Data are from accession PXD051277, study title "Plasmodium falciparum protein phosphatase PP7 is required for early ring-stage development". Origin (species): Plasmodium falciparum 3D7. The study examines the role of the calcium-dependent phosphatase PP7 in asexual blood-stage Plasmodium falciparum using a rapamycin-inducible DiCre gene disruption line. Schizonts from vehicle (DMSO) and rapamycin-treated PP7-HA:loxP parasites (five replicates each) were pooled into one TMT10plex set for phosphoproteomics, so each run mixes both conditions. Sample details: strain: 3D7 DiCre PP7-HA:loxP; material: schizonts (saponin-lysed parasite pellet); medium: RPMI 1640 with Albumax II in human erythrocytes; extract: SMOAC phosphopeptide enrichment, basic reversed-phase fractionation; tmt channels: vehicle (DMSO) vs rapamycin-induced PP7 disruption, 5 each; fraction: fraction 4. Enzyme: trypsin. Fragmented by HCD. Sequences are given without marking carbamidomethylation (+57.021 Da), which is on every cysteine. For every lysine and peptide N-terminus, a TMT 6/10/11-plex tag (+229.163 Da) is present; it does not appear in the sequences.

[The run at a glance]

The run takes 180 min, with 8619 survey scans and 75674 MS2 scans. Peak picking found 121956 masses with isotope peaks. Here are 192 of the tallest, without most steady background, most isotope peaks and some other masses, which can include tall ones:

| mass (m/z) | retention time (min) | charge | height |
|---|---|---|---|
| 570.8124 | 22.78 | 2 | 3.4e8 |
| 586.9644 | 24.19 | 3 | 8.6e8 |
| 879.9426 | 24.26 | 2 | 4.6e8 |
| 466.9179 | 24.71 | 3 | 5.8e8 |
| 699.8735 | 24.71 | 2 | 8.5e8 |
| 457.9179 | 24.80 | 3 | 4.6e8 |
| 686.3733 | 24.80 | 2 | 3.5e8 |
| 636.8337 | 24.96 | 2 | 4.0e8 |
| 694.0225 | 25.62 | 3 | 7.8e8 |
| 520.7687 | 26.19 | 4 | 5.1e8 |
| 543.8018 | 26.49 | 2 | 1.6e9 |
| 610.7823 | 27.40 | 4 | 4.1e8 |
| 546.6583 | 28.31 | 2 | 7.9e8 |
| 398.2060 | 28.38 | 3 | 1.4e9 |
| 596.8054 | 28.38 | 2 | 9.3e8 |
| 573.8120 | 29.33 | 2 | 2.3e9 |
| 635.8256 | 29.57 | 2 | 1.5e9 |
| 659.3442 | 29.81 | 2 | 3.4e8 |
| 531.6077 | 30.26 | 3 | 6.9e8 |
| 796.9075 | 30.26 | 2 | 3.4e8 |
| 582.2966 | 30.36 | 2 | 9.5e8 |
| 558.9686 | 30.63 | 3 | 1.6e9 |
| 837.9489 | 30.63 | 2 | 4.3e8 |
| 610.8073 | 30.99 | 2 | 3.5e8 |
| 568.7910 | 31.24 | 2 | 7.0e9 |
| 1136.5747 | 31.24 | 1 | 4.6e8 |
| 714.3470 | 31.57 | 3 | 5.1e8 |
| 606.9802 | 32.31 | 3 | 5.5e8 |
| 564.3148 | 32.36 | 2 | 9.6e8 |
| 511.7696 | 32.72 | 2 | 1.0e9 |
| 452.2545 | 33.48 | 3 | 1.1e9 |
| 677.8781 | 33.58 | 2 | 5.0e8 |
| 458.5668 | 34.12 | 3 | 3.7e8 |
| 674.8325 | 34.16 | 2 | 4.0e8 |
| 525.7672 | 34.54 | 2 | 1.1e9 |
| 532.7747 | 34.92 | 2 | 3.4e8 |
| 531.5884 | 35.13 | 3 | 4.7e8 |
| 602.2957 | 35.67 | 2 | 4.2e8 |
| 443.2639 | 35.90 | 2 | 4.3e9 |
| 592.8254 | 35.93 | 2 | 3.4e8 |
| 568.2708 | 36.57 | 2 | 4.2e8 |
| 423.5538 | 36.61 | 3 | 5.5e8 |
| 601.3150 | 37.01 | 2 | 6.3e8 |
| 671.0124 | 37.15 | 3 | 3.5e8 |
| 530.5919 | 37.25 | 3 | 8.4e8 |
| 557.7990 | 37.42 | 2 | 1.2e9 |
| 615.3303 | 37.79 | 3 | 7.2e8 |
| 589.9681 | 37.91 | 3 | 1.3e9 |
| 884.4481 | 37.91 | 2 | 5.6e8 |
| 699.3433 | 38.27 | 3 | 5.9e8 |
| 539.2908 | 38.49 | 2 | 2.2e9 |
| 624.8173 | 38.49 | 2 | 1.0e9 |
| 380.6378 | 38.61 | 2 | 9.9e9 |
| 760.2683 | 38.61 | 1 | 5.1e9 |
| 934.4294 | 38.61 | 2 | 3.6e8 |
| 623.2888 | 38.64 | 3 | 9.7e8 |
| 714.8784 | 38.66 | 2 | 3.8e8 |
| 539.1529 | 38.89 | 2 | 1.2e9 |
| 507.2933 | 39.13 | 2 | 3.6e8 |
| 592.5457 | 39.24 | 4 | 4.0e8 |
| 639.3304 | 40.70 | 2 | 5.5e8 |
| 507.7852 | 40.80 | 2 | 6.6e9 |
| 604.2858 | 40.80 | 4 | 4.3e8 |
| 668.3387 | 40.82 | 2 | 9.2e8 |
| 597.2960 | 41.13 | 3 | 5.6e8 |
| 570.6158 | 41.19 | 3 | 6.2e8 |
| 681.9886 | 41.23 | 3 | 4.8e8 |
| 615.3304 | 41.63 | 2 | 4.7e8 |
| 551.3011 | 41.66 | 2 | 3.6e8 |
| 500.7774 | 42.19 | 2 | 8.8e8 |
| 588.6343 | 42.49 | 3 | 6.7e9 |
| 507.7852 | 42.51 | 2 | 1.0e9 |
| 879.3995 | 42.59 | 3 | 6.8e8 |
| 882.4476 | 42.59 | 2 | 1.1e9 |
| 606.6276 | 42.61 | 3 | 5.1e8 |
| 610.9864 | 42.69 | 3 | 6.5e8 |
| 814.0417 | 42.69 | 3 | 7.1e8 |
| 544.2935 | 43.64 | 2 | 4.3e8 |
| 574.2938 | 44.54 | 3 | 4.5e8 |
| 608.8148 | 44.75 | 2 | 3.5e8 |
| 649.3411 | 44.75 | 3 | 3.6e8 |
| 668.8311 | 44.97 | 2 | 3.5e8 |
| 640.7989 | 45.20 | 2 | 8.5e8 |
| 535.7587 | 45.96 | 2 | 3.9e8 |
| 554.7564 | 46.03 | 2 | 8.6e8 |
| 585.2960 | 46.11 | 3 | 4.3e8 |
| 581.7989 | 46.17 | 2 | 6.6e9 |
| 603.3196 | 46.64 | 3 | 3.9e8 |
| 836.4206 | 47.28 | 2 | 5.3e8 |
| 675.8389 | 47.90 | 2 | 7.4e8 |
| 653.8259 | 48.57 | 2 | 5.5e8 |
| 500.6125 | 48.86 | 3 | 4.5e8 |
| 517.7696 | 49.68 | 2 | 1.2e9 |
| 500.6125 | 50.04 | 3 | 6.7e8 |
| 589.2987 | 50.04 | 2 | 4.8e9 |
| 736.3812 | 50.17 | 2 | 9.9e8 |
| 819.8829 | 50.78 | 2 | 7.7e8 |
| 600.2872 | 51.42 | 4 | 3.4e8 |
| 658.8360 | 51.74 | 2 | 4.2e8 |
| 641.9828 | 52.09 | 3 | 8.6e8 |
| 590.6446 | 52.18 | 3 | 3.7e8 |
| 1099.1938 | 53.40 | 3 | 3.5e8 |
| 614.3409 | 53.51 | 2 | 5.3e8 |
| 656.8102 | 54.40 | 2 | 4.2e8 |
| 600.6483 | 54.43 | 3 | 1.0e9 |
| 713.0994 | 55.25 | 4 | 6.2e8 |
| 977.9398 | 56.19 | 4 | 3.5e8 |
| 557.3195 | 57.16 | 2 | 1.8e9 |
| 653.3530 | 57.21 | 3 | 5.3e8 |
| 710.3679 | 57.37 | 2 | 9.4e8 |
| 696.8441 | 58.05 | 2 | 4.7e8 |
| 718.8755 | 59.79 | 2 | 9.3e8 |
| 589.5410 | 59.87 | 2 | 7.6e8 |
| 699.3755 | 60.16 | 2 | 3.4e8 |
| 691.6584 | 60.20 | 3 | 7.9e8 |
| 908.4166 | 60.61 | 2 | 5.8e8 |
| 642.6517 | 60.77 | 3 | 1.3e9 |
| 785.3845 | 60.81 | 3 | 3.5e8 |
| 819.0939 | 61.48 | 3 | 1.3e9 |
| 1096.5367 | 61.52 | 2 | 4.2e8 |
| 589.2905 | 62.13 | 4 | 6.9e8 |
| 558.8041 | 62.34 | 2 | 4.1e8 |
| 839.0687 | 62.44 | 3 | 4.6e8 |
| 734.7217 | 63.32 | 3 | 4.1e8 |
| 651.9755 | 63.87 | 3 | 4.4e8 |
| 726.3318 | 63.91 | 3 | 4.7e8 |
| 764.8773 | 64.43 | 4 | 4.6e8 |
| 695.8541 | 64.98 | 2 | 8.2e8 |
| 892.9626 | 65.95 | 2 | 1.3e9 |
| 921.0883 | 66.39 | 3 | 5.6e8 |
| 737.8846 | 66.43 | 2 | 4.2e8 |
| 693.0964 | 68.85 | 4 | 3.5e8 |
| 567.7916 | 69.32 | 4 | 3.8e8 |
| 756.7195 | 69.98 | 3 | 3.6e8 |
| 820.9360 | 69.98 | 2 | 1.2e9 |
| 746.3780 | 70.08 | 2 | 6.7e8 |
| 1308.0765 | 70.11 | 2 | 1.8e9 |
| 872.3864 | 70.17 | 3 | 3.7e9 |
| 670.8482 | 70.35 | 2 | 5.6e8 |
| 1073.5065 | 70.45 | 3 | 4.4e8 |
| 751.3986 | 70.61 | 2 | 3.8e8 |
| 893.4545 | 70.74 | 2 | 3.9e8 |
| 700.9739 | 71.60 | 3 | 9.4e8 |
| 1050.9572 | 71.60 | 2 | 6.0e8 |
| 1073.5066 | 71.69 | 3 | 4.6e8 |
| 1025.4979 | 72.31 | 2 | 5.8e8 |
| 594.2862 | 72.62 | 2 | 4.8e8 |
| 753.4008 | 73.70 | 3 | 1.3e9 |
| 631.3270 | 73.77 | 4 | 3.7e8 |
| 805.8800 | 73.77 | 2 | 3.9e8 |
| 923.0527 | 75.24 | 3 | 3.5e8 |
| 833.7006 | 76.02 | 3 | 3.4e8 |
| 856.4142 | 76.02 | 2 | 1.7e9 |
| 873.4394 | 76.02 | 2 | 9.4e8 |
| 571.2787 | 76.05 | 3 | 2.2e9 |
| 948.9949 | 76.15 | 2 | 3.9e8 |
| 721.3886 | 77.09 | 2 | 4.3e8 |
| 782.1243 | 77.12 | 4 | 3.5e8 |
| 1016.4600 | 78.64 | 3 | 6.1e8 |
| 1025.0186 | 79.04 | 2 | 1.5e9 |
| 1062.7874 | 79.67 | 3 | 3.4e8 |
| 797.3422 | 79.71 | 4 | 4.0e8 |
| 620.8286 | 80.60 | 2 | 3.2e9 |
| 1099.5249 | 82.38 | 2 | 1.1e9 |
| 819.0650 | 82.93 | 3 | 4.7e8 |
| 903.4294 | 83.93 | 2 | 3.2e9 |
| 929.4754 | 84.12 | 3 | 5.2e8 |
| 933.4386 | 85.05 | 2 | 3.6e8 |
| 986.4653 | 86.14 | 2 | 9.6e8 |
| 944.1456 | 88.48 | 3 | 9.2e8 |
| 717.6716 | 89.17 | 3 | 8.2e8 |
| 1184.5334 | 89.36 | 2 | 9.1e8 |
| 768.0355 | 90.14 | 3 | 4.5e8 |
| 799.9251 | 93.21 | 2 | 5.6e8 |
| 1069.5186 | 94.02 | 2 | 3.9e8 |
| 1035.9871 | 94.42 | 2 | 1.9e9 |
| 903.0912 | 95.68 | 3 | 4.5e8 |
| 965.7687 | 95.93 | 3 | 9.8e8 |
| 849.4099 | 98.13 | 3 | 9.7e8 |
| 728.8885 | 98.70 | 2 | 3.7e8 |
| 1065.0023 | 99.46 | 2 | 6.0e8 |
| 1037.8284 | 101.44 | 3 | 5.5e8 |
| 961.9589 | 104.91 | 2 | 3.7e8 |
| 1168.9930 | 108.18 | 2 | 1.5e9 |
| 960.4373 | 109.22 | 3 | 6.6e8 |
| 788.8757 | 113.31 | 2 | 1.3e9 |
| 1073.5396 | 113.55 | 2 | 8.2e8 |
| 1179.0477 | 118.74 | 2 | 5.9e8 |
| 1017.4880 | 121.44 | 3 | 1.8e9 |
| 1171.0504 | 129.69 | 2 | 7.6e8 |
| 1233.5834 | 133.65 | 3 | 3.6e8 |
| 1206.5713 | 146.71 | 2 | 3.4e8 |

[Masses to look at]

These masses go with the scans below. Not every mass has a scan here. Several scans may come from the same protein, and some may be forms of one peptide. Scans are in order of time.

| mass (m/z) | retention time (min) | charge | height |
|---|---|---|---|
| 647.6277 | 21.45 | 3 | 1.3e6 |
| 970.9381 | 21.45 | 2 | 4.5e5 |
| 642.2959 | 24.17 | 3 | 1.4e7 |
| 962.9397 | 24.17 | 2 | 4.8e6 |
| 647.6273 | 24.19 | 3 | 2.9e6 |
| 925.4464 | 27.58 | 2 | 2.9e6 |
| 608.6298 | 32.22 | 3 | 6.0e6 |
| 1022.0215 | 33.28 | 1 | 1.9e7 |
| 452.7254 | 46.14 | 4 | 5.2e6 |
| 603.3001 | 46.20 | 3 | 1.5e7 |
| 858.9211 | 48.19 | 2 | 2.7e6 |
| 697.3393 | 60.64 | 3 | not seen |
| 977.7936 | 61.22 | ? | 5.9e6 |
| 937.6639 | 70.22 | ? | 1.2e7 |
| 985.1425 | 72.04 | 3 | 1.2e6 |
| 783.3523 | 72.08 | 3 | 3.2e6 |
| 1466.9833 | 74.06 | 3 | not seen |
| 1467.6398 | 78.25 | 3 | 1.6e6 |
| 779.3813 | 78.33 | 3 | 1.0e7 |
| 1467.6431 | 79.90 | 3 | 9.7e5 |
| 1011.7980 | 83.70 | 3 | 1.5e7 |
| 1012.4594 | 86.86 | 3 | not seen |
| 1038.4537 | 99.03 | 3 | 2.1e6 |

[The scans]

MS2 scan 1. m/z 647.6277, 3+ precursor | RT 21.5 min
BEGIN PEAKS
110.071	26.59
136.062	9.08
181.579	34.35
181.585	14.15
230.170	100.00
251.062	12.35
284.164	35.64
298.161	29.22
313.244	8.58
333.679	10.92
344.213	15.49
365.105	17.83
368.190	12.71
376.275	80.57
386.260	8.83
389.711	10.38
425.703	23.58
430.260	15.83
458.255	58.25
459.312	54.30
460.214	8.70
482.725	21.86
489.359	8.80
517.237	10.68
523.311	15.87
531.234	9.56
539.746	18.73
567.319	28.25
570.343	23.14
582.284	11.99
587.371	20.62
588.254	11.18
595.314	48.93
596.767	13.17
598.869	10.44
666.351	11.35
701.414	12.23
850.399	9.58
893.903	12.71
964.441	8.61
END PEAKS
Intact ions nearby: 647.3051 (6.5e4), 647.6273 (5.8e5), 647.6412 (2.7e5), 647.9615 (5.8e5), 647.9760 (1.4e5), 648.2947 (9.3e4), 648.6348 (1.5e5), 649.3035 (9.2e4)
Peptide call: NNHAS[+79.9663]DNNNQM[+15.9949]K (prob. 99%)
Protein: Uncharacterized protein (PF3D7_1451000, Q8IKW6)
Annotation: 110.07 Imm-H | 230.17 intact tag | 298.16 b3²⁺ | 333.68 b4²⁺ | 344.21 b1 | 368.19 b5-H3PO4²⁺ | 376.28 y1 | 425.70 b6-H3PO4²⁺ | 430.26 a2 | 458.26 b2 | 459.31 y2-CH4SO | 482.73 b7-H3PO4²⁺ | 523.31 y2 | 539.75 b8-H3PO4²⁺ | 567.32 a3 | 587.37 y3-CH4SO | 595.31 b3 | 596.77 b9-H3PO4²⁺ | 666.35 b4 | 701.41 y4-CH4SO | 850.40 b6-H3PO4 | 964.44 b7-H3PO4

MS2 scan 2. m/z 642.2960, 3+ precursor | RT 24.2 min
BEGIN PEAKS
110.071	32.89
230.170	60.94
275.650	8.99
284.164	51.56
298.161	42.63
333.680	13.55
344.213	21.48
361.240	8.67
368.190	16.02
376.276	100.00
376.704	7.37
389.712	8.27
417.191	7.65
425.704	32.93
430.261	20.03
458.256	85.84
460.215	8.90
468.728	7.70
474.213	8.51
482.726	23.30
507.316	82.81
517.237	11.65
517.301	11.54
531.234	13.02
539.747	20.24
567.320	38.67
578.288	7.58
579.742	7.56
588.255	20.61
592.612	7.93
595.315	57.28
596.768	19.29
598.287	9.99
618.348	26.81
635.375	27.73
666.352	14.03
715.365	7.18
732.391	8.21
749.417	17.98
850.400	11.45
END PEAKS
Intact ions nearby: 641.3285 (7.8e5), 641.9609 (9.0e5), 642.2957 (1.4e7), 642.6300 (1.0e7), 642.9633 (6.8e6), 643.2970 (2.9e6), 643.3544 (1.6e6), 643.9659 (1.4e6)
Compared with scan 1, the neutral mass is about 16.00 Da lighter. Shared peaks include that scan's b1, b2, b3, b3²⁺, b4, b4²⁺ and y1. Moved by the same mass: scan 1's y2 to 507.32.
Peptide call: NNHAS[+79.9663]DNNNQMK (prob. 99%)
Protein: Uncharacterized protein (PF3D7_1451000, Q8IKW6)
Annotation: 110.07 Imm-H | 230.17 intact tag | 298.16 b3²⁺ | 333.68 b4²⁺ | 344.21 b1 | 368.19 b5-H3PO4²⁺ | 376.28 y1 | 425.70 b6-H3PO4²⁺ | 430.26 a2 | 458.26 b2 | 482.73 b7-H3PO4²⁺ | 507.32 y2 | 539.75 b8-H3PO4²⁺ | 567.32 a3 | 578.29 b3-NH3 | 595.32 b3 | 596.77 b9-H3PO4²⁺ | 618.35 y3-NH3 | 635.38 y3 | 666.35 b4 | 732.39 y4-NH3 | 749.42 y4 | 850.40 b6-H3PO4

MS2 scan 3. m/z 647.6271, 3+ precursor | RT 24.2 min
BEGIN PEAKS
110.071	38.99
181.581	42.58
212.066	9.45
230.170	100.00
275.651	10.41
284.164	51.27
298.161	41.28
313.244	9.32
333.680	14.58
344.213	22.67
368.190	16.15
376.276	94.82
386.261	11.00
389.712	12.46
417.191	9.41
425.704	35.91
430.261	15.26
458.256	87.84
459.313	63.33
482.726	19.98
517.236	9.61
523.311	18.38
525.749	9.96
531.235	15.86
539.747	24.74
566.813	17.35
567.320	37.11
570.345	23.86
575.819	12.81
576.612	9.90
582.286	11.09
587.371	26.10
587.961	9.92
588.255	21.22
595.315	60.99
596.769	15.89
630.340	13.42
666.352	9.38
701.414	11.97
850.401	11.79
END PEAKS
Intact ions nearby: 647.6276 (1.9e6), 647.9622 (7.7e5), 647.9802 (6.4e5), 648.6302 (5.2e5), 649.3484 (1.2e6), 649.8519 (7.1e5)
Same precursor as scan 1, but 3 min later. Recurring here: that scan's b1, b2, b3, b3²⁺, b4, b4²⁺, y1 and y2.
Peptide call: NNHAS[+79.9663]DNNNQM[+15.9949]K (prob. 99%)
Protein: Uncharacterized protein (PF3D7_1451000, Q8IKW6)
Annotation: 110.07 Imm-H | 230.17 intact tag | 298.16 b3²⁺ | 333.68 b4²⁺ | 344.21 b1 | 368.19 b5-H3PO4²⁺ | 376.28 y1 | 425.70 b6-H3PO4²⁺ | 430.26 a2 | 458.26 b2 | 459.31 y2-CH4SO | 482.73 b7-H3PO4²⁺ | 523.31 y2 | 539.75 b8-H3PO4²⁺ | 567.32 a3 | 587.37 y3-CH4SO | 595.32 b3 | 596.77 b9-H3PO4²⁺ | 666.35 b4 | 701.41 y4-CH4SO | 850.40 b6-H3PO4

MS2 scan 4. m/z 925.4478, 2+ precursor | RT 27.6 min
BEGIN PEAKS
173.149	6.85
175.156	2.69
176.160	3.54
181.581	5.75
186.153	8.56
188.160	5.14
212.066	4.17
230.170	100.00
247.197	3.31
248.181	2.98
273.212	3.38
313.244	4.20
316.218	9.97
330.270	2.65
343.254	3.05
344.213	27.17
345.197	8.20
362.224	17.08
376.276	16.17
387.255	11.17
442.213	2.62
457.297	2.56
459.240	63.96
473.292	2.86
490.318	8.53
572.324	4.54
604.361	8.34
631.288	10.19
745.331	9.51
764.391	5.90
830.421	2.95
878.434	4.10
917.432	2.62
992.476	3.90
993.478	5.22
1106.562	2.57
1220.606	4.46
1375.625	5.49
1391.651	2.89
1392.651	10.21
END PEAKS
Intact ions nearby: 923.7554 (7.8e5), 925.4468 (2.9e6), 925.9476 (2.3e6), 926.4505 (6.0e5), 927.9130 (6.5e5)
Peptide call: NN[+0.9840]GDNINNCNNK (prob. 98%)
Protein: Protein phosphatase PPM11, putative (PF3D7_1208900, Q8I5V9)
Annotation: 230.17 intact tag | 316.22 a1 | 344.21 b1 | 376.28 y1 | 442.21 b2-NH3 | 459.24 b2 | 473.29 y2-NH3 | 490.32 y2 | 604.36 y3 | 631.29 b4 | 745.33 b5 | 764.39 y4 | 878.43 y5 | 992.48 y6 | 1391.65 y10

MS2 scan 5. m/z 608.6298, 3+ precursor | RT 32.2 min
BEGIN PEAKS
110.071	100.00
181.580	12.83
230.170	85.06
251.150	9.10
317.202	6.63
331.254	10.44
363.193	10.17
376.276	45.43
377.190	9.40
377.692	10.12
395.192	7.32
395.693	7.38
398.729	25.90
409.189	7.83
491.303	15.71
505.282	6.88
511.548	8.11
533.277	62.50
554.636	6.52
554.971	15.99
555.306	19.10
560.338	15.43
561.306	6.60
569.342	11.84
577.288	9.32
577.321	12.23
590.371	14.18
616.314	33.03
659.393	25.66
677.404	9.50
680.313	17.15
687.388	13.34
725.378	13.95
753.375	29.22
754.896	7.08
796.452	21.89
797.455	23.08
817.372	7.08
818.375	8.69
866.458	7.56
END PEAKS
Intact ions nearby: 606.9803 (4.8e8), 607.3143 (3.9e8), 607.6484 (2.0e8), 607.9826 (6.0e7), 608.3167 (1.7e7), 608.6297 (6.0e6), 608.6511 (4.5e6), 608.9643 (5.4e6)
Peptide call: STDM[+15.9949]HIHS[+79.9663]VDK (prob. 99%)
Protein: Protein phosphatase PPM11, putative (PF3D7_1208900, Q8I5V9)
Annotation: 110.07 Imm-H | 230.17 intact tag | 251.15 int(HI) | 317.20 b1 | 376.28 y1 | 398.73 y5-H3PO4²⁺ | 409.19 b5²⁺ | 491.30 y2 | 505.28 a3 | 533.28 b3 | 590.37 y3 | 616.31 b4-CH4SO | 659.39 y4-H3PO4 | 680.31 b4 | 753.38 b5-CH4SO | 796.45 y5-H3PO4 | 817.37 b5 | 866.46 b6-CH4SO

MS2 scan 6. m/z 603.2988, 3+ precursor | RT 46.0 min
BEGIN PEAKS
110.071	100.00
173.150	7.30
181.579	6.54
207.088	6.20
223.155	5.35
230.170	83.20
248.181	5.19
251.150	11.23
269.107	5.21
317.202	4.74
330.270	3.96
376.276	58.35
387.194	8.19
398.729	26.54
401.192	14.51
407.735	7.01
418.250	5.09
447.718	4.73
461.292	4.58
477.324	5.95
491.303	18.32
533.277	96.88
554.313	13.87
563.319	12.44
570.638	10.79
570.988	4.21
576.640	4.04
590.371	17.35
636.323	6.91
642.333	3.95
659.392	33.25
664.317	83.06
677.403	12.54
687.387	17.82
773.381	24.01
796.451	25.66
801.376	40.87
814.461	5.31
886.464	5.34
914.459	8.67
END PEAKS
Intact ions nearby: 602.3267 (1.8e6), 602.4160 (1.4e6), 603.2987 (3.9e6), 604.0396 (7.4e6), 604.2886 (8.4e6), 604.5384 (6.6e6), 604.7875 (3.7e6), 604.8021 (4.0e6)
Against scan 5, the neutral mass is about 15.99 Da lighter. Shared peaks include scan 5's b1, b3, y1, y2 and y3. Moved by the same mass, divided by the ion's charge: scan 5's b4 to 664.32, b5 to 801.38, b5²⁺ to 401.19.
Peptide call: STDMHIHS[+79.9663]VDK (prob. 99%)
Protein: Protein phosphatase PPM11, putative (PF3D7_1208900, Q8I5V9)
Annotation: 110.07 Imm-H | 223.16 int(HI-CO) | 230.17 intact tag | 251.15 int(HI) | 269.11 int(MH) | 317.20 b1 | 376.28 y1 | 398.73 y5-H3PO4²⁺ | 401.19 b5²⁺ | 418.25 b2 | 447.72 y5²⁺ | 491.30 y2 | 533.28 b3 | 570.64 precursor-H3PO4³⁺ | 590.37 y3 | 636.32 a4 | 659.39 y4-H3PO4 | 664.32 b4 | 773.38 a5 | 796.45 y5-H3PO4 | 801.38 b5 | 886.46 a6 | 914.46 b6

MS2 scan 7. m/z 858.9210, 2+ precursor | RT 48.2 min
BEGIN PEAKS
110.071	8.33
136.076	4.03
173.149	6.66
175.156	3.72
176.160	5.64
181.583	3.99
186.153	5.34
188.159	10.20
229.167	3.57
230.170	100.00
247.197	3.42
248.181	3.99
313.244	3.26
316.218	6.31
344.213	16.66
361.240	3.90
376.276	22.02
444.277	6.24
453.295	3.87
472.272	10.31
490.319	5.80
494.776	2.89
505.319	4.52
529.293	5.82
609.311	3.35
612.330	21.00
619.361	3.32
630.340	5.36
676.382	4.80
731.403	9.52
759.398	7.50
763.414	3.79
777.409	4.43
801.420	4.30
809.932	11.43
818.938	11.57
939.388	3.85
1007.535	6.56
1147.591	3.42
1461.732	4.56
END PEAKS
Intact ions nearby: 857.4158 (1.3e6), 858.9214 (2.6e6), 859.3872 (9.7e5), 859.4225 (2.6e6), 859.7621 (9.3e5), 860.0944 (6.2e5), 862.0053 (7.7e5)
Peptide call: NQGTFPS[+79.9663]GNEK (prob. 55%) / NQGT[+79.9663]FPSGNEK (prob. 45%)
Protein: Protein phosphatase PPM11, putative (PF3D7_1208900, Q8I5V9)
Annotation (top candidate): 230.17 intact tag | 316.22 a1 | 344.21 b1 | 376.28 y1 | 444.28 a2 | 472.27 b2 | 505.32 y2 | 529.29 b3 | 612.33 b4-H2O | 619.36 y3 | 630.34 b4 | 676.38 y4 | 759.40 b5-H2O | 777.41 b5 | 809.93 precursor-H3PO4²⁺ | 1147.59 y9-H3PO4

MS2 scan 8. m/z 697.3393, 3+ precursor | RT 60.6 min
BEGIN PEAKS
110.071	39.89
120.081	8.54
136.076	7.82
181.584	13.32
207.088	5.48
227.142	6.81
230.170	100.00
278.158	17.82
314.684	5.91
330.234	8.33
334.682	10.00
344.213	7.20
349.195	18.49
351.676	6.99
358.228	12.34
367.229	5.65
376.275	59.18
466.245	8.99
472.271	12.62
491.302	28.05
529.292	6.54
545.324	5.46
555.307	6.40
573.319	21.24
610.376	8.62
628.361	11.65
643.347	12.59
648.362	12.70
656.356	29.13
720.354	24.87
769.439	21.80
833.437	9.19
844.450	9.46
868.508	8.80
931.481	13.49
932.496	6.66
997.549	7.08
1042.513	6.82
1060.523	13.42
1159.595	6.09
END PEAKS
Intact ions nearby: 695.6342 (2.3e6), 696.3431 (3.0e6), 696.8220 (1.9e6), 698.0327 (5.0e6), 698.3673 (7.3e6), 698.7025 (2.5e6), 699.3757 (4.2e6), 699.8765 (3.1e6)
Peptide call: QNTM[+15.9949]IVESFS[+79.9663]HDK (prob. 95%)
Protein: Uncharacterized protein (PF3D7_1451000, Q8IKW6)
Annotation: 110.07 Imm-H | 120.08 Imm-F | 230.17 intact tag | 314.68 y3²⁺ | 330.23 a1 | 349.20 y4-H3PO4²⁺ | 358.23 b1 | 376.28 y1 | 466.25 y6-H3PO4²⁺ | 472.27 b2 | 491.30 y2 | 545.32 a3 | 555.31 b3-H2O | 573.32 b3 | 628.36 y3 | 656.36 b4-CH4SO | 720.35 b4 | 769.44 b5-CH4SO | 833.44 b5 | 844.45 y5-H3PO4 | 868.51 b6-CH4SO | 931.48 y6-H3PO4 | 997.55 b7-CH4SO | 1060.52 y7-H3PO4 | 1159.60 y8-H3PO4

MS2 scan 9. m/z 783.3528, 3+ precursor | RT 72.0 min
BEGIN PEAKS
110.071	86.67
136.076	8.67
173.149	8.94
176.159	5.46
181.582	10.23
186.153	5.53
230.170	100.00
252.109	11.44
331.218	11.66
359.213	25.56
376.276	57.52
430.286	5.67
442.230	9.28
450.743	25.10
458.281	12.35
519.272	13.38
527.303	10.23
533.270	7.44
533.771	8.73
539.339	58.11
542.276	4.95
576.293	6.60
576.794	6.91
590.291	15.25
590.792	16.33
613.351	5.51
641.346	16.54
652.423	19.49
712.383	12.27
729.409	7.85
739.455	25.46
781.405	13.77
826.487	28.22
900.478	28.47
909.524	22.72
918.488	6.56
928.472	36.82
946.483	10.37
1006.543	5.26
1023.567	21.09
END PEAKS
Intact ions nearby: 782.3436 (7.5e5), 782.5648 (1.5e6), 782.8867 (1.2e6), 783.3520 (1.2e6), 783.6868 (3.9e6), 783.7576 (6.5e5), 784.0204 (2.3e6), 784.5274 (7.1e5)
Peptide call: EVS[+79.9663]NASFHNM[+15.9949]S[+79.9663]SIYK (prob. 65%) / EVS[+79.9663]NAS[+79.9663]FHNM[+15.9949]SSIYK (prob. 30%)
Protein: Protein phosphatase PPM11, putative (PF3D7_1208900, Q8I5V9)
Annotation (top candidate): 110.07 Imm-H | 136.08 Imm-Y | 230.17 intact tag | 252.11 int(HN) | 331.22 a1 | 359.21 b1 | 376.28 y1 | 430.29 a2 | 458.28 b2 | 527.30 b3-H3PO4 | 539.34 y2 | 542.28 b8-H3PO4²⁺ | 641.35 b4-H3PO4 | 652.42 y3 | 712.38 b5-H3PO4 | 739.46 y4 | 946.48 b7-H3PO4

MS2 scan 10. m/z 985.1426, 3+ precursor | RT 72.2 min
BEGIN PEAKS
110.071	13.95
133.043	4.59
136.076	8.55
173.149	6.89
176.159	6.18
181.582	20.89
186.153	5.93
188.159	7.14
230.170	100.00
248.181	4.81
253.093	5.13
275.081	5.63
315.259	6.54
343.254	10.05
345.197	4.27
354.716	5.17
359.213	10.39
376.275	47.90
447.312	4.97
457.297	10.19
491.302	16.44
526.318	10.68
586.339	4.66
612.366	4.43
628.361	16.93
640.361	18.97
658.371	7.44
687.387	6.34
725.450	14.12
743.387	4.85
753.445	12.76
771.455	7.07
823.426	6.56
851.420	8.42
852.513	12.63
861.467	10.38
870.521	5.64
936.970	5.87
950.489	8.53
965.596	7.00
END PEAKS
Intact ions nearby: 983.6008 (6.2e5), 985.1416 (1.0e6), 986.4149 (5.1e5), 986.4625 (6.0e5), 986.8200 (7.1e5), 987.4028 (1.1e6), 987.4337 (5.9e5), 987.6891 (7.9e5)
Peptide call: INS[+79.9663]NIVICNSNTSEVQQDHDK (prob. 99%)
Protein: Protein phosphatase PPM11, putative (PF3D7_1208900, Q8I5V9)
Annotation: 110.07 Imm-H | 133.04 Imm-C(cam) | 230.17 intact tag | 253.09 int(DH) | 275.08 int(CN) | 315.26 a1 | 343.25 b1 | 376.28 y1 | 457.30 b2 | 491.30 y2 | 526.32 b3-H3PO4 | 628.36 y3 | 640.36 b4-H3PO4 | 743.39 y4 | 753.45 b5-H3PO4 | 823.43 a5 | 851.42 b5 | 852.51 b6-H3PO4 | 950.49 b6 | 965.60 b7-H3PO4

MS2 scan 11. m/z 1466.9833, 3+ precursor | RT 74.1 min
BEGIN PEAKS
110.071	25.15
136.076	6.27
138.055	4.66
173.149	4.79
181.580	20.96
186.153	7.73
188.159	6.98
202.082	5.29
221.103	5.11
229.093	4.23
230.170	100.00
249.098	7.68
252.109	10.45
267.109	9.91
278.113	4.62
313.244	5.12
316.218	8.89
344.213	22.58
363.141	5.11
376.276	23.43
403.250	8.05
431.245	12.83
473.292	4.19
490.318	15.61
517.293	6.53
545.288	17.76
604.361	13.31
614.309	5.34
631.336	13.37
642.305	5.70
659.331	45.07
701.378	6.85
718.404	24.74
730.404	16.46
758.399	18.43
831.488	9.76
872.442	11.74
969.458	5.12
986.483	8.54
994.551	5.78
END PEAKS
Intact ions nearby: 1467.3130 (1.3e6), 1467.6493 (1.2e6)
Peptide call: NSNNVNNSNNTGNSQNLFSDDEHNYNS[+79.9663]TYINNNK (prob. 15%) / NSNNVNNSNNTGNSQNLFSDDEHNY[+79.9663]NSTYINNNK (prob. 15%) / NSNNVNNSNNTGNS[+79.9663]QNLFSDDEHNYNSTYINNNK (prob. 15%) / NSNNVNNSNNTGNSQNLFS[+79.9663]DDEHNYNSTYINNNK (prob. 15%)
Protein: Protein phosphatase PPM11, putative (PF3D7_1208900, Q8I5V9), if the peptide is right
Annotation (top candidate): 110.07 Imm-H | 136.08 Imm-Y | 202.08 int(SN) | 229.09 int(NN) | 230.17 intact tag | 249.10 int(EH-H2O) | 252.11 int(HN) | 267.11 int(EH) | 278.11 int(NY) | 316.22 a1 | 344.21 b1 | 376.28 y1 | 403.25 a2 | 431.25 b2 | 473.29 y2-NH3 | 490.32 y2 | 517.29 a3 | 545.29 b3 | 604.36 y3 | 631.34 a4 | 642.31 b4-NH3 | 659.33 b4 | 701.38 y4-NH3 | 718.40 y4 | 730.40 a5 | 758.40 b5 | 831.49 y5 | 872.44 b6 | 969.46 b7-NH3 | 986.48 b7 | 994.55 y6

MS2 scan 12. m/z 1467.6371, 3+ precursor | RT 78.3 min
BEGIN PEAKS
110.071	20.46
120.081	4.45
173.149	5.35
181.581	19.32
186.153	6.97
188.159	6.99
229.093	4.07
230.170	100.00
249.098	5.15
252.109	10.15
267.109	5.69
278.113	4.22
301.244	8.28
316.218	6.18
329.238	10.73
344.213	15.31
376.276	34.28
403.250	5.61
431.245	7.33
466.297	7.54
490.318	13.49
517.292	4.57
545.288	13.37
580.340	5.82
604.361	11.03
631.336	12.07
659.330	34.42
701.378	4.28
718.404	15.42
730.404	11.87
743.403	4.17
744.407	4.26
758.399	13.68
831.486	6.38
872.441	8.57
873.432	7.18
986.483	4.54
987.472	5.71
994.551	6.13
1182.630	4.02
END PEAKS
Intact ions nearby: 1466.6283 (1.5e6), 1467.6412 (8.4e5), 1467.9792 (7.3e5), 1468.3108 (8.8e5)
Peptide call: NSNNVNNSNNT[+79.9663]GNSQNLFSDDEHNYN[+0.9840]STYINNNK selected as M+1 (prob. 15%) / NSNNVNNSNNT[+79.9663]GNSQN[+0.9840]LFSDDEHNYNSTYINNNK selected as M+1 (prob. 10%) / NSNNVNNSNN[+0.9840]T[+79.9663]GNSQNLFSDDEHNYNSTYINNNK selected as M+1 (prob. 10%) / NSNNVNNSNNT[+79.9663]GN[+0.9840]SQNLFSDDEHNYNSTYINNNK selected as M+1 (prob. 10%)
Protein: Protein phosphatase PPM11, putative (PF3D7_1208900, Q8I5V9), if the peptide is right
Annotation (top candidate): 110.07 Imm-H | 120.08 Imm-F | 229.09 int(NN) | 230.17 intact tag | 249.10 int(EH-H2O) | 252.11 int(HN) | 267.11 int(EH) | 278.11 int(NY) | 316.22 a1 | 344.21 b1 | 376.28 y1 | 403.25 a2 | 431.25 b2 | 490.32 y2 | 517.29 a3 | 545.29 b3 | 604.36 y3 | 631.34 a4 | 659.33 b4 | 701.38 y4-NH3 | 718.40 y4 | 730.40 a5 | 758.40 b5 | 831.49 y5 | 872.44 b6 | 986.48 b7 | 994.55 y6 | 1182.63 y8

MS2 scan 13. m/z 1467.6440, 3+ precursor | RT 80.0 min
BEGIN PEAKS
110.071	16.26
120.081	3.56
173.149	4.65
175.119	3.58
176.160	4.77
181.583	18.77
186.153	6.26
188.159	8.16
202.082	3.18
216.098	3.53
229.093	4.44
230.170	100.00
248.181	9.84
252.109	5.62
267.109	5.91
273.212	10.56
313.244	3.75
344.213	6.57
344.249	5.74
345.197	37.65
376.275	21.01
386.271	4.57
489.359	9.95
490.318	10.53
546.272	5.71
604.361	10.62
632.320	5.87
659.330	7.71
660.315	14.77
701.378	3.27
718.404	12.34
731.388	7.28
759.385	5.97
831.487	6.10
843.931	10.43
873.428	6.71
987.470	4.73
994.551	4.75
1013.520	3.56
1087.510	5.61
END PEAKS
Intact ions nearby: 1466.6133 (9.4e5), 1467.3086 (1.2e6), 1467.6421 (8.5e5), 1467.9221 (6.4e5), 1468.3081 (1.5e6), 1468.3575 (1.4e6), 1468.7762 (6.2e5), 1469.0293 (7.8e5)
Peptide call: NSN[+0.9840]NVNNSNNTGNSQNLFS[+79.9663]DDEHNYNSTYINNNK selected as M+1 (prob. 45%) / N[+0.9840]SNNVNNSNNTGNSQNLFS[+79.9663]DDEHNYNSTYINNNK selected as M+1 (prob. 40%)
Protein: Protein phosphatase PPM11, putative (PF3D7_1208900, Q8I5V9)
Annotation (top candidate): 110.07 Imm-H | 120.08 Imm-F | 230.17 intact tag | 344.21 b1 | 376.28 y1 | 490.32 y2 | 546.27 b3 | 604.36 y3 | 632.32 a4 | 660.32 b4 | 701.38 y4-NH3 | 718.40 y4 | 731.39 a5 | 759.39 b5 | 831.49 y5 | 873.43 b6 | 987.47 b7 | 994.55 y6

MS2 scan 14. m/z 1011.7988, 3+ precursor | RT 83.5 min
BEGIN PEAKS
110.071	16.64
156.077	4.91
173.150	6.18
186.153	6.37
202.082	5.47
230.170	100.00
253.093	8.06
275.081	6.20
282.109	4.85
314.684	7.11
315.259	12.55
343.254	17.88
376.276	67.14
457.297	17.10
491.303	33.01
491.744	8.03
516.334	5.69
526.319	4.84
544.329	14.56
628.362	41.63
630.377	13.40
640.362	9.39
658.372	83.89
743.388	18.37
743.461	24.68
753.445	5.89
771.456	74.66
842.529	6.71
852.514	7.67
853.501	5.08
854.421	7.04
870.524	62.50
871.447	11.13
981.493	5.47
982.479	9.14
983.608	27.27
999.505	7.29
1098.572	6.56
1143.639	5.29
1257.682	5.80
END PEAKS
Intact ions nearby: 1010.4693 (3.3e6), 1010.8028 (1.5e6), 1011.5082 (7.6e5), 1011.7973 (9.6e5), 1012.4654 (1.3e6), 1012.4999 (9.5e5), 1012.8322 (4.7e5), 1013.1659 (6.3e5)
Peptide call: INSNIVICNS[+79.9663]NTS[+79.9663]EVQQDHDK (prob. 40%) / INSNIVICNSNT[+79.9663]S[+79.9663]EVQQDHDK (prob. 30%) / INSNIVICNS[+79.9663]NT[+79.9663]SEVQQDHDK (prob. 25%)
Protein: Protein phosphatase PPM11, putative (PF3D7_1208900, Q8I5V9)
Annotation (top candidate): 110.07 Imm-H | 202.08 int(NS) | 230.17 intact tag | 253.09 int(DH) | 275.08 int(CN) | 314.68 y3²⁺ | 315.26 a1 | 343.25 b1 | 376.28 y1 | 457.30 b2 | 491.30 y2 | 491.74 y6-NH3²⁺ | 516.33 a3 | 526.32 b3-H2O | 544.33 b3 | 628.36 y3 | 630.38 a4 | 640.36 b4-H2O | 658.37 b4 | 743.39 y4 | 743.46 a5 | 753.45 b5-H2O | 771.46 b5 | 842.53 a6 | 852.51 b6-H2O | 853.50 b6-NH3 | 854.42 y5-NH3 | 870.52 b6 | 871.45 y5 | 981.49 y6-H2O | 982.48 y6-NH3 | 983.61 b7 | 999.51 y6 | 1098.57 y7 | 1143.64 b8 | 1257.68 b9

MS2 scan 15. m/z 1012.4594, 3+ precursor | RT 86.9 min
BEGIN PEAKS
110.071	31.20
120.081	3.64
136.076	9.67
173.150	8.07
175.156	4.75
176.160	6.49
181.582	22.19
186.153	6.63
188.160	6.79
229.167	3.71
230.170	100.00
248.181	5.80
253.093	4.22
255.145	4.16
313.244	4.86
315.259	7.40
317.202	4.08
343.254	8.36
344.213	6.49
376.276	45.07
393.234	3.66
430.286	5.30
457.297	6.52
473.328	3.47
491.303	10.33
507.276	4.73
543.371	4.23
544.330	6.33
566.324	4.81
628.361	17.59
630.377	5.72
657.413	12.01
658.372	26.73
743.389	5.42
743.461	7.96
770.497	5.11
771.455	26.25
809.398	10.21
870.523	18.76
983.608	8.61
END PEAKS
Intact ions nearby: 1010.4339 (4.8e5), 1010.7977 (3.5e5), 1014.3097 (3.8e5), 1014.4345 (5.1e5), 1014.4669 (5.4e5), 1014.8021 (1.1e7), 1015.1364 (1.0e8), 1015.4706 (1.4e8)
Peptide call: INSNIVICN[+0.9840]S[+79.9663]NT[+79.9663]SEVQQDHDK selected as M+1 (prob. 30%) / INSNIVICNS[+79.9663]N[+0.9840]T[+79.9663]SEVQQDHDK selected as M+1 (prob. 30%) / INSNIVICNS[+79.9663]NT[+79.9663]SEVQ[+0.9840]QDHDK selected as M+1 (prob. 10%) / INSNIVICNS[+79.9663]NT[+79.9663]SEVQQ[+0.9840]DHDK selected as M+1 (prob. 10%)
Protein: Protein phosphatase PPM11, putative (PF3D7_1208900, Q8I5V9)
Annotation (top candidate): 110.07 Imm-H | 230.17 intact tag | 253.09 int(DH) | 315.26 a1 | 343.25 b1 | 376.28 y1 | 457.30 b2 | 491.30 y2 | 544.33 b3 | 628.36 y3 | 630.38 a4 | 658.37 b4 | 743.39 y4 | 743.46 a5 | 771.46 b5 | 870.52 b6 | 983.61 b7

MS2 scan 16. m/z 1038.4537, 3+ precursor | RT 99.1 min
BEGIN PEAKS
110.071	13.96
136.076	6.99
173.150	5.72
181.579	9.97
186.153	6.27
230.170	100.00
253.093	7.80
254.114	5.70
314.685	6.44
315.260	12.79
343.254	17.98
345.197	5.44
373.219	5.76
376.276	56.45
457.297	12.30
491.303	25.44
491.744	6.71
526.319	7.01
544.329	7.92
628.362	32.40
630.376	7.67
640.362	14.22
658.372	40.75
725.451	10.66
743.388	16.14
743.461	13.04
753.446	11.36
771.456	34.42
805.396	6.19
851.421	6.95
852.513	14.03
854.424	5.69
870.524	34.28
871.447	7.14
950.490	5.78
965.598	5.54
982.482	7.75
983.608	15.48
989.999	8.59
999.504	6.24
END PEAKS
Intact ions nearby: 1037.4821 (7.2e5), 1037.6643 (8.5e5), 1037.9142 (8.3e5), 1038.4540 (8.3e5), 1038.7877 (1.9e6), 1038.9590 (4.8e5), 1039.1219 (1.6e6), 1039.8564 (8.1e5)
Against scan 10, this peptide measures about 159.93 Da heavier. Recurring here: that scan's b1, b2, y1, y2, y3 and y4.
Peptide call: INSNIVICNS[+79.9663]NT[+79.9663]S[+79.9663]EVQQDHDK (prob. 75%) / INS[+79.9663]NIVICNS[+79.9663]NTS[+79.9663]EVQQDHDK (prob. 5%)
Protein: Protein phosphatase PPM11, putative (PF3D7_1208900, Q8I5V9), if the peptide is right
Annotation (top candidate): 110.07 Imm-H | 230.17 intact tag | 253.09 int(DH) | 314.69 y3²⁺ | 315.26 a1 | 343.25 b1 | 376.28 y1 | 457.30 b2 | 491.30 y2 | 491.74 y6-NH3²⁺ | 526.32 b3-H2O | 544.33 b3 | 628.36 y3 | 630.38 a4 | 640.36 b4-H2O | 658.37 b4 | 743.39 y4 | 743.46 a5 | 753.45 b5-H2O | 771.46 b5 | 852.51 b6-H2O | 854.42 y5-NH3 | 870.52 b6 | 871.45 y5 | 965.60 b7-H2O | 982.48 y6-NH3 | 983.61 b7 | 999.50 y6

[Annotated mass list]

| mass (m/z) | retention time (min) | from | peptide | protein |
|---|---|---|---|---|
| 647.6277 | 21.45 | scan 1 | NNHAS[+79.9663]DNNNQM[+15.9949]K | Uncharacterized protein (Q8IKW6) |
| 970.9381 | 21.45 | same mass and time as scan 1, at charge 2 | NNHAS[+79.9663]DNNNQM[+15.9949]K | Uncharacterized protein (Q8IKW6) |
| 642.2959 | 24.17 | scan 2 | NNHAS[+79.9663]DNNNQMK | Uncharacterized protein (Q8IKW6) |
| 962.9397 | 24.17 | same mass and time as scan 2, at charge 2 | NNHAS[+79.9663]DNNNQMK | Uncharacterized protein (Q8IKW6) |
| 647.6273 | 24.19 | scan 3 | NNHAS[+79.9663]DNNNQM[+15.9949]K | Uncharacterized protein (Q8IKW6) |
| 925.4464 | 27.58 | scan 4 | NN[+0.9840]GDNINNCNNK | Protein phosphatase PPM11, putative (Q8I5V9) |
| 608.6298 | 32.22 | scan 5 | STDM[+15.9949]HIHS[+79.9663]VDK | Protein phosphatase PPM11, putative (Q8I5V9) |
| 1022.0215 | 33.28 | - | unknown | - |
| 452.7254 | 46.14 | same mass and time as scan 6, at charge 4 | STDMHIHS[+79.9663]VDK | Protein phosphatase PPM11, putative (Q8I5V9) |
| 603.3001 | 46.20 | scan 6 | STDMHIHS[+79.9663]VDK | Protein phosphatase PPM11, putative (Q8I5V9) |
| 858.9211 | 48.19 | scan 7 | NQGTFPS[+79.9663]GNEK (site uncertain) | Protein phosphatase PPM11, putative (Q8I5V9) |
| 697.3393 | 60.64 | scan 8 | QNTM[+15.9949]IVESFS[+79.9663]HDK | Uncharacterized protein (Q8IKW6) |
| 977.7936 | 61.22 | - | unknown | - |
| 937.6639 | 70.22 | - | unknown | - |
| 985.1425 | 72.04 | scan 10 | INS[+79.9663]NIVICNSNTSEVQQDHDK | Protein phosphatase PPM11, putative (Q8I5V9) |
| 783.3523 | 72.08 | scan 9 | EVS[+79.9663]NASFHNM[+15.9949]S[+79.9663]SIYK (site uncertain) | Protein phosphatase PPM11, putative (Q8I5V9) |
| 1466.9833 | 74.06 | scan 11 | NSNNVNNSNNTGNSQNLFSDDEHNYNS[+79.9663]TYINNNK (only a guess) | Protein phosphatase PPM11, putative (Q8I5V9), if the peptide is right |
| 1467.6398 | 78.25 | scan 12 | NSNNVNNSNNT[+79.9663]GNSQNLFSDDEHNYN[+0.9840]STYINNNK selected as M+1 (only a guess) | Protein phosphatase PPM11, putative (Q8I5V9), if the peptide is right |
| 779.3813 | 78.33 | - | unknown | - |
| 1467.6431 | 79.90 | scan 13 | NSN[+0.9840]NVNNSNNTGNSQNLFS[+79.9663]DDEHNYNSTYINNNK selected as M+1 (uncertain) | Protein phosphatase PPM11, putative (Q8I5V9) |
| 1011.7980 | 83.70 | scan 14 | INSNIVICNS[+79.9663]NTS[+79.9663]EVQQDHDK (site uncertain) | Protein phosphatase PPM11, putative (Q8I5V9) |
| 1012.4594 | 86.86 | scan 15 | INSNIVICN[+0.9840]S[+79.9663]NT[+79.9663]SEVQQDHDK selected as M+1 (uncertain) | Protein phosphatase PPM11, putative (Q8I5V9) |
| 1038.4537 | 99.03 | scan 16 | INSNIVICNS[+79.9663]NT[+79.9663]S[+79.9663]EVQQDHDK (uncertain) | Protein phosphatase PPM11, putative (Q8I5V9), if the peptide is right |

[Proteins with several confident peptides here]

- Scans 1, 2, 3 and 8: 2 peptides of Uncharacterized protein (PF3D7_1451000, Q8IKW6). These scans cover residues 572-584 and 699-710 of its 804 residues.
- Scans 4, 5, 6, 7, 9, 10, 13, 14 and 15: 6 peptides of Protein phosphatase PPM11, putative (PF3D7_1208900, Q8I5V9). These scans cover residues 140-160, 172-183, 476-490, 496-517 and 567-600 of its 1442 residues. Scans 11, 12 and 16 may belong here too.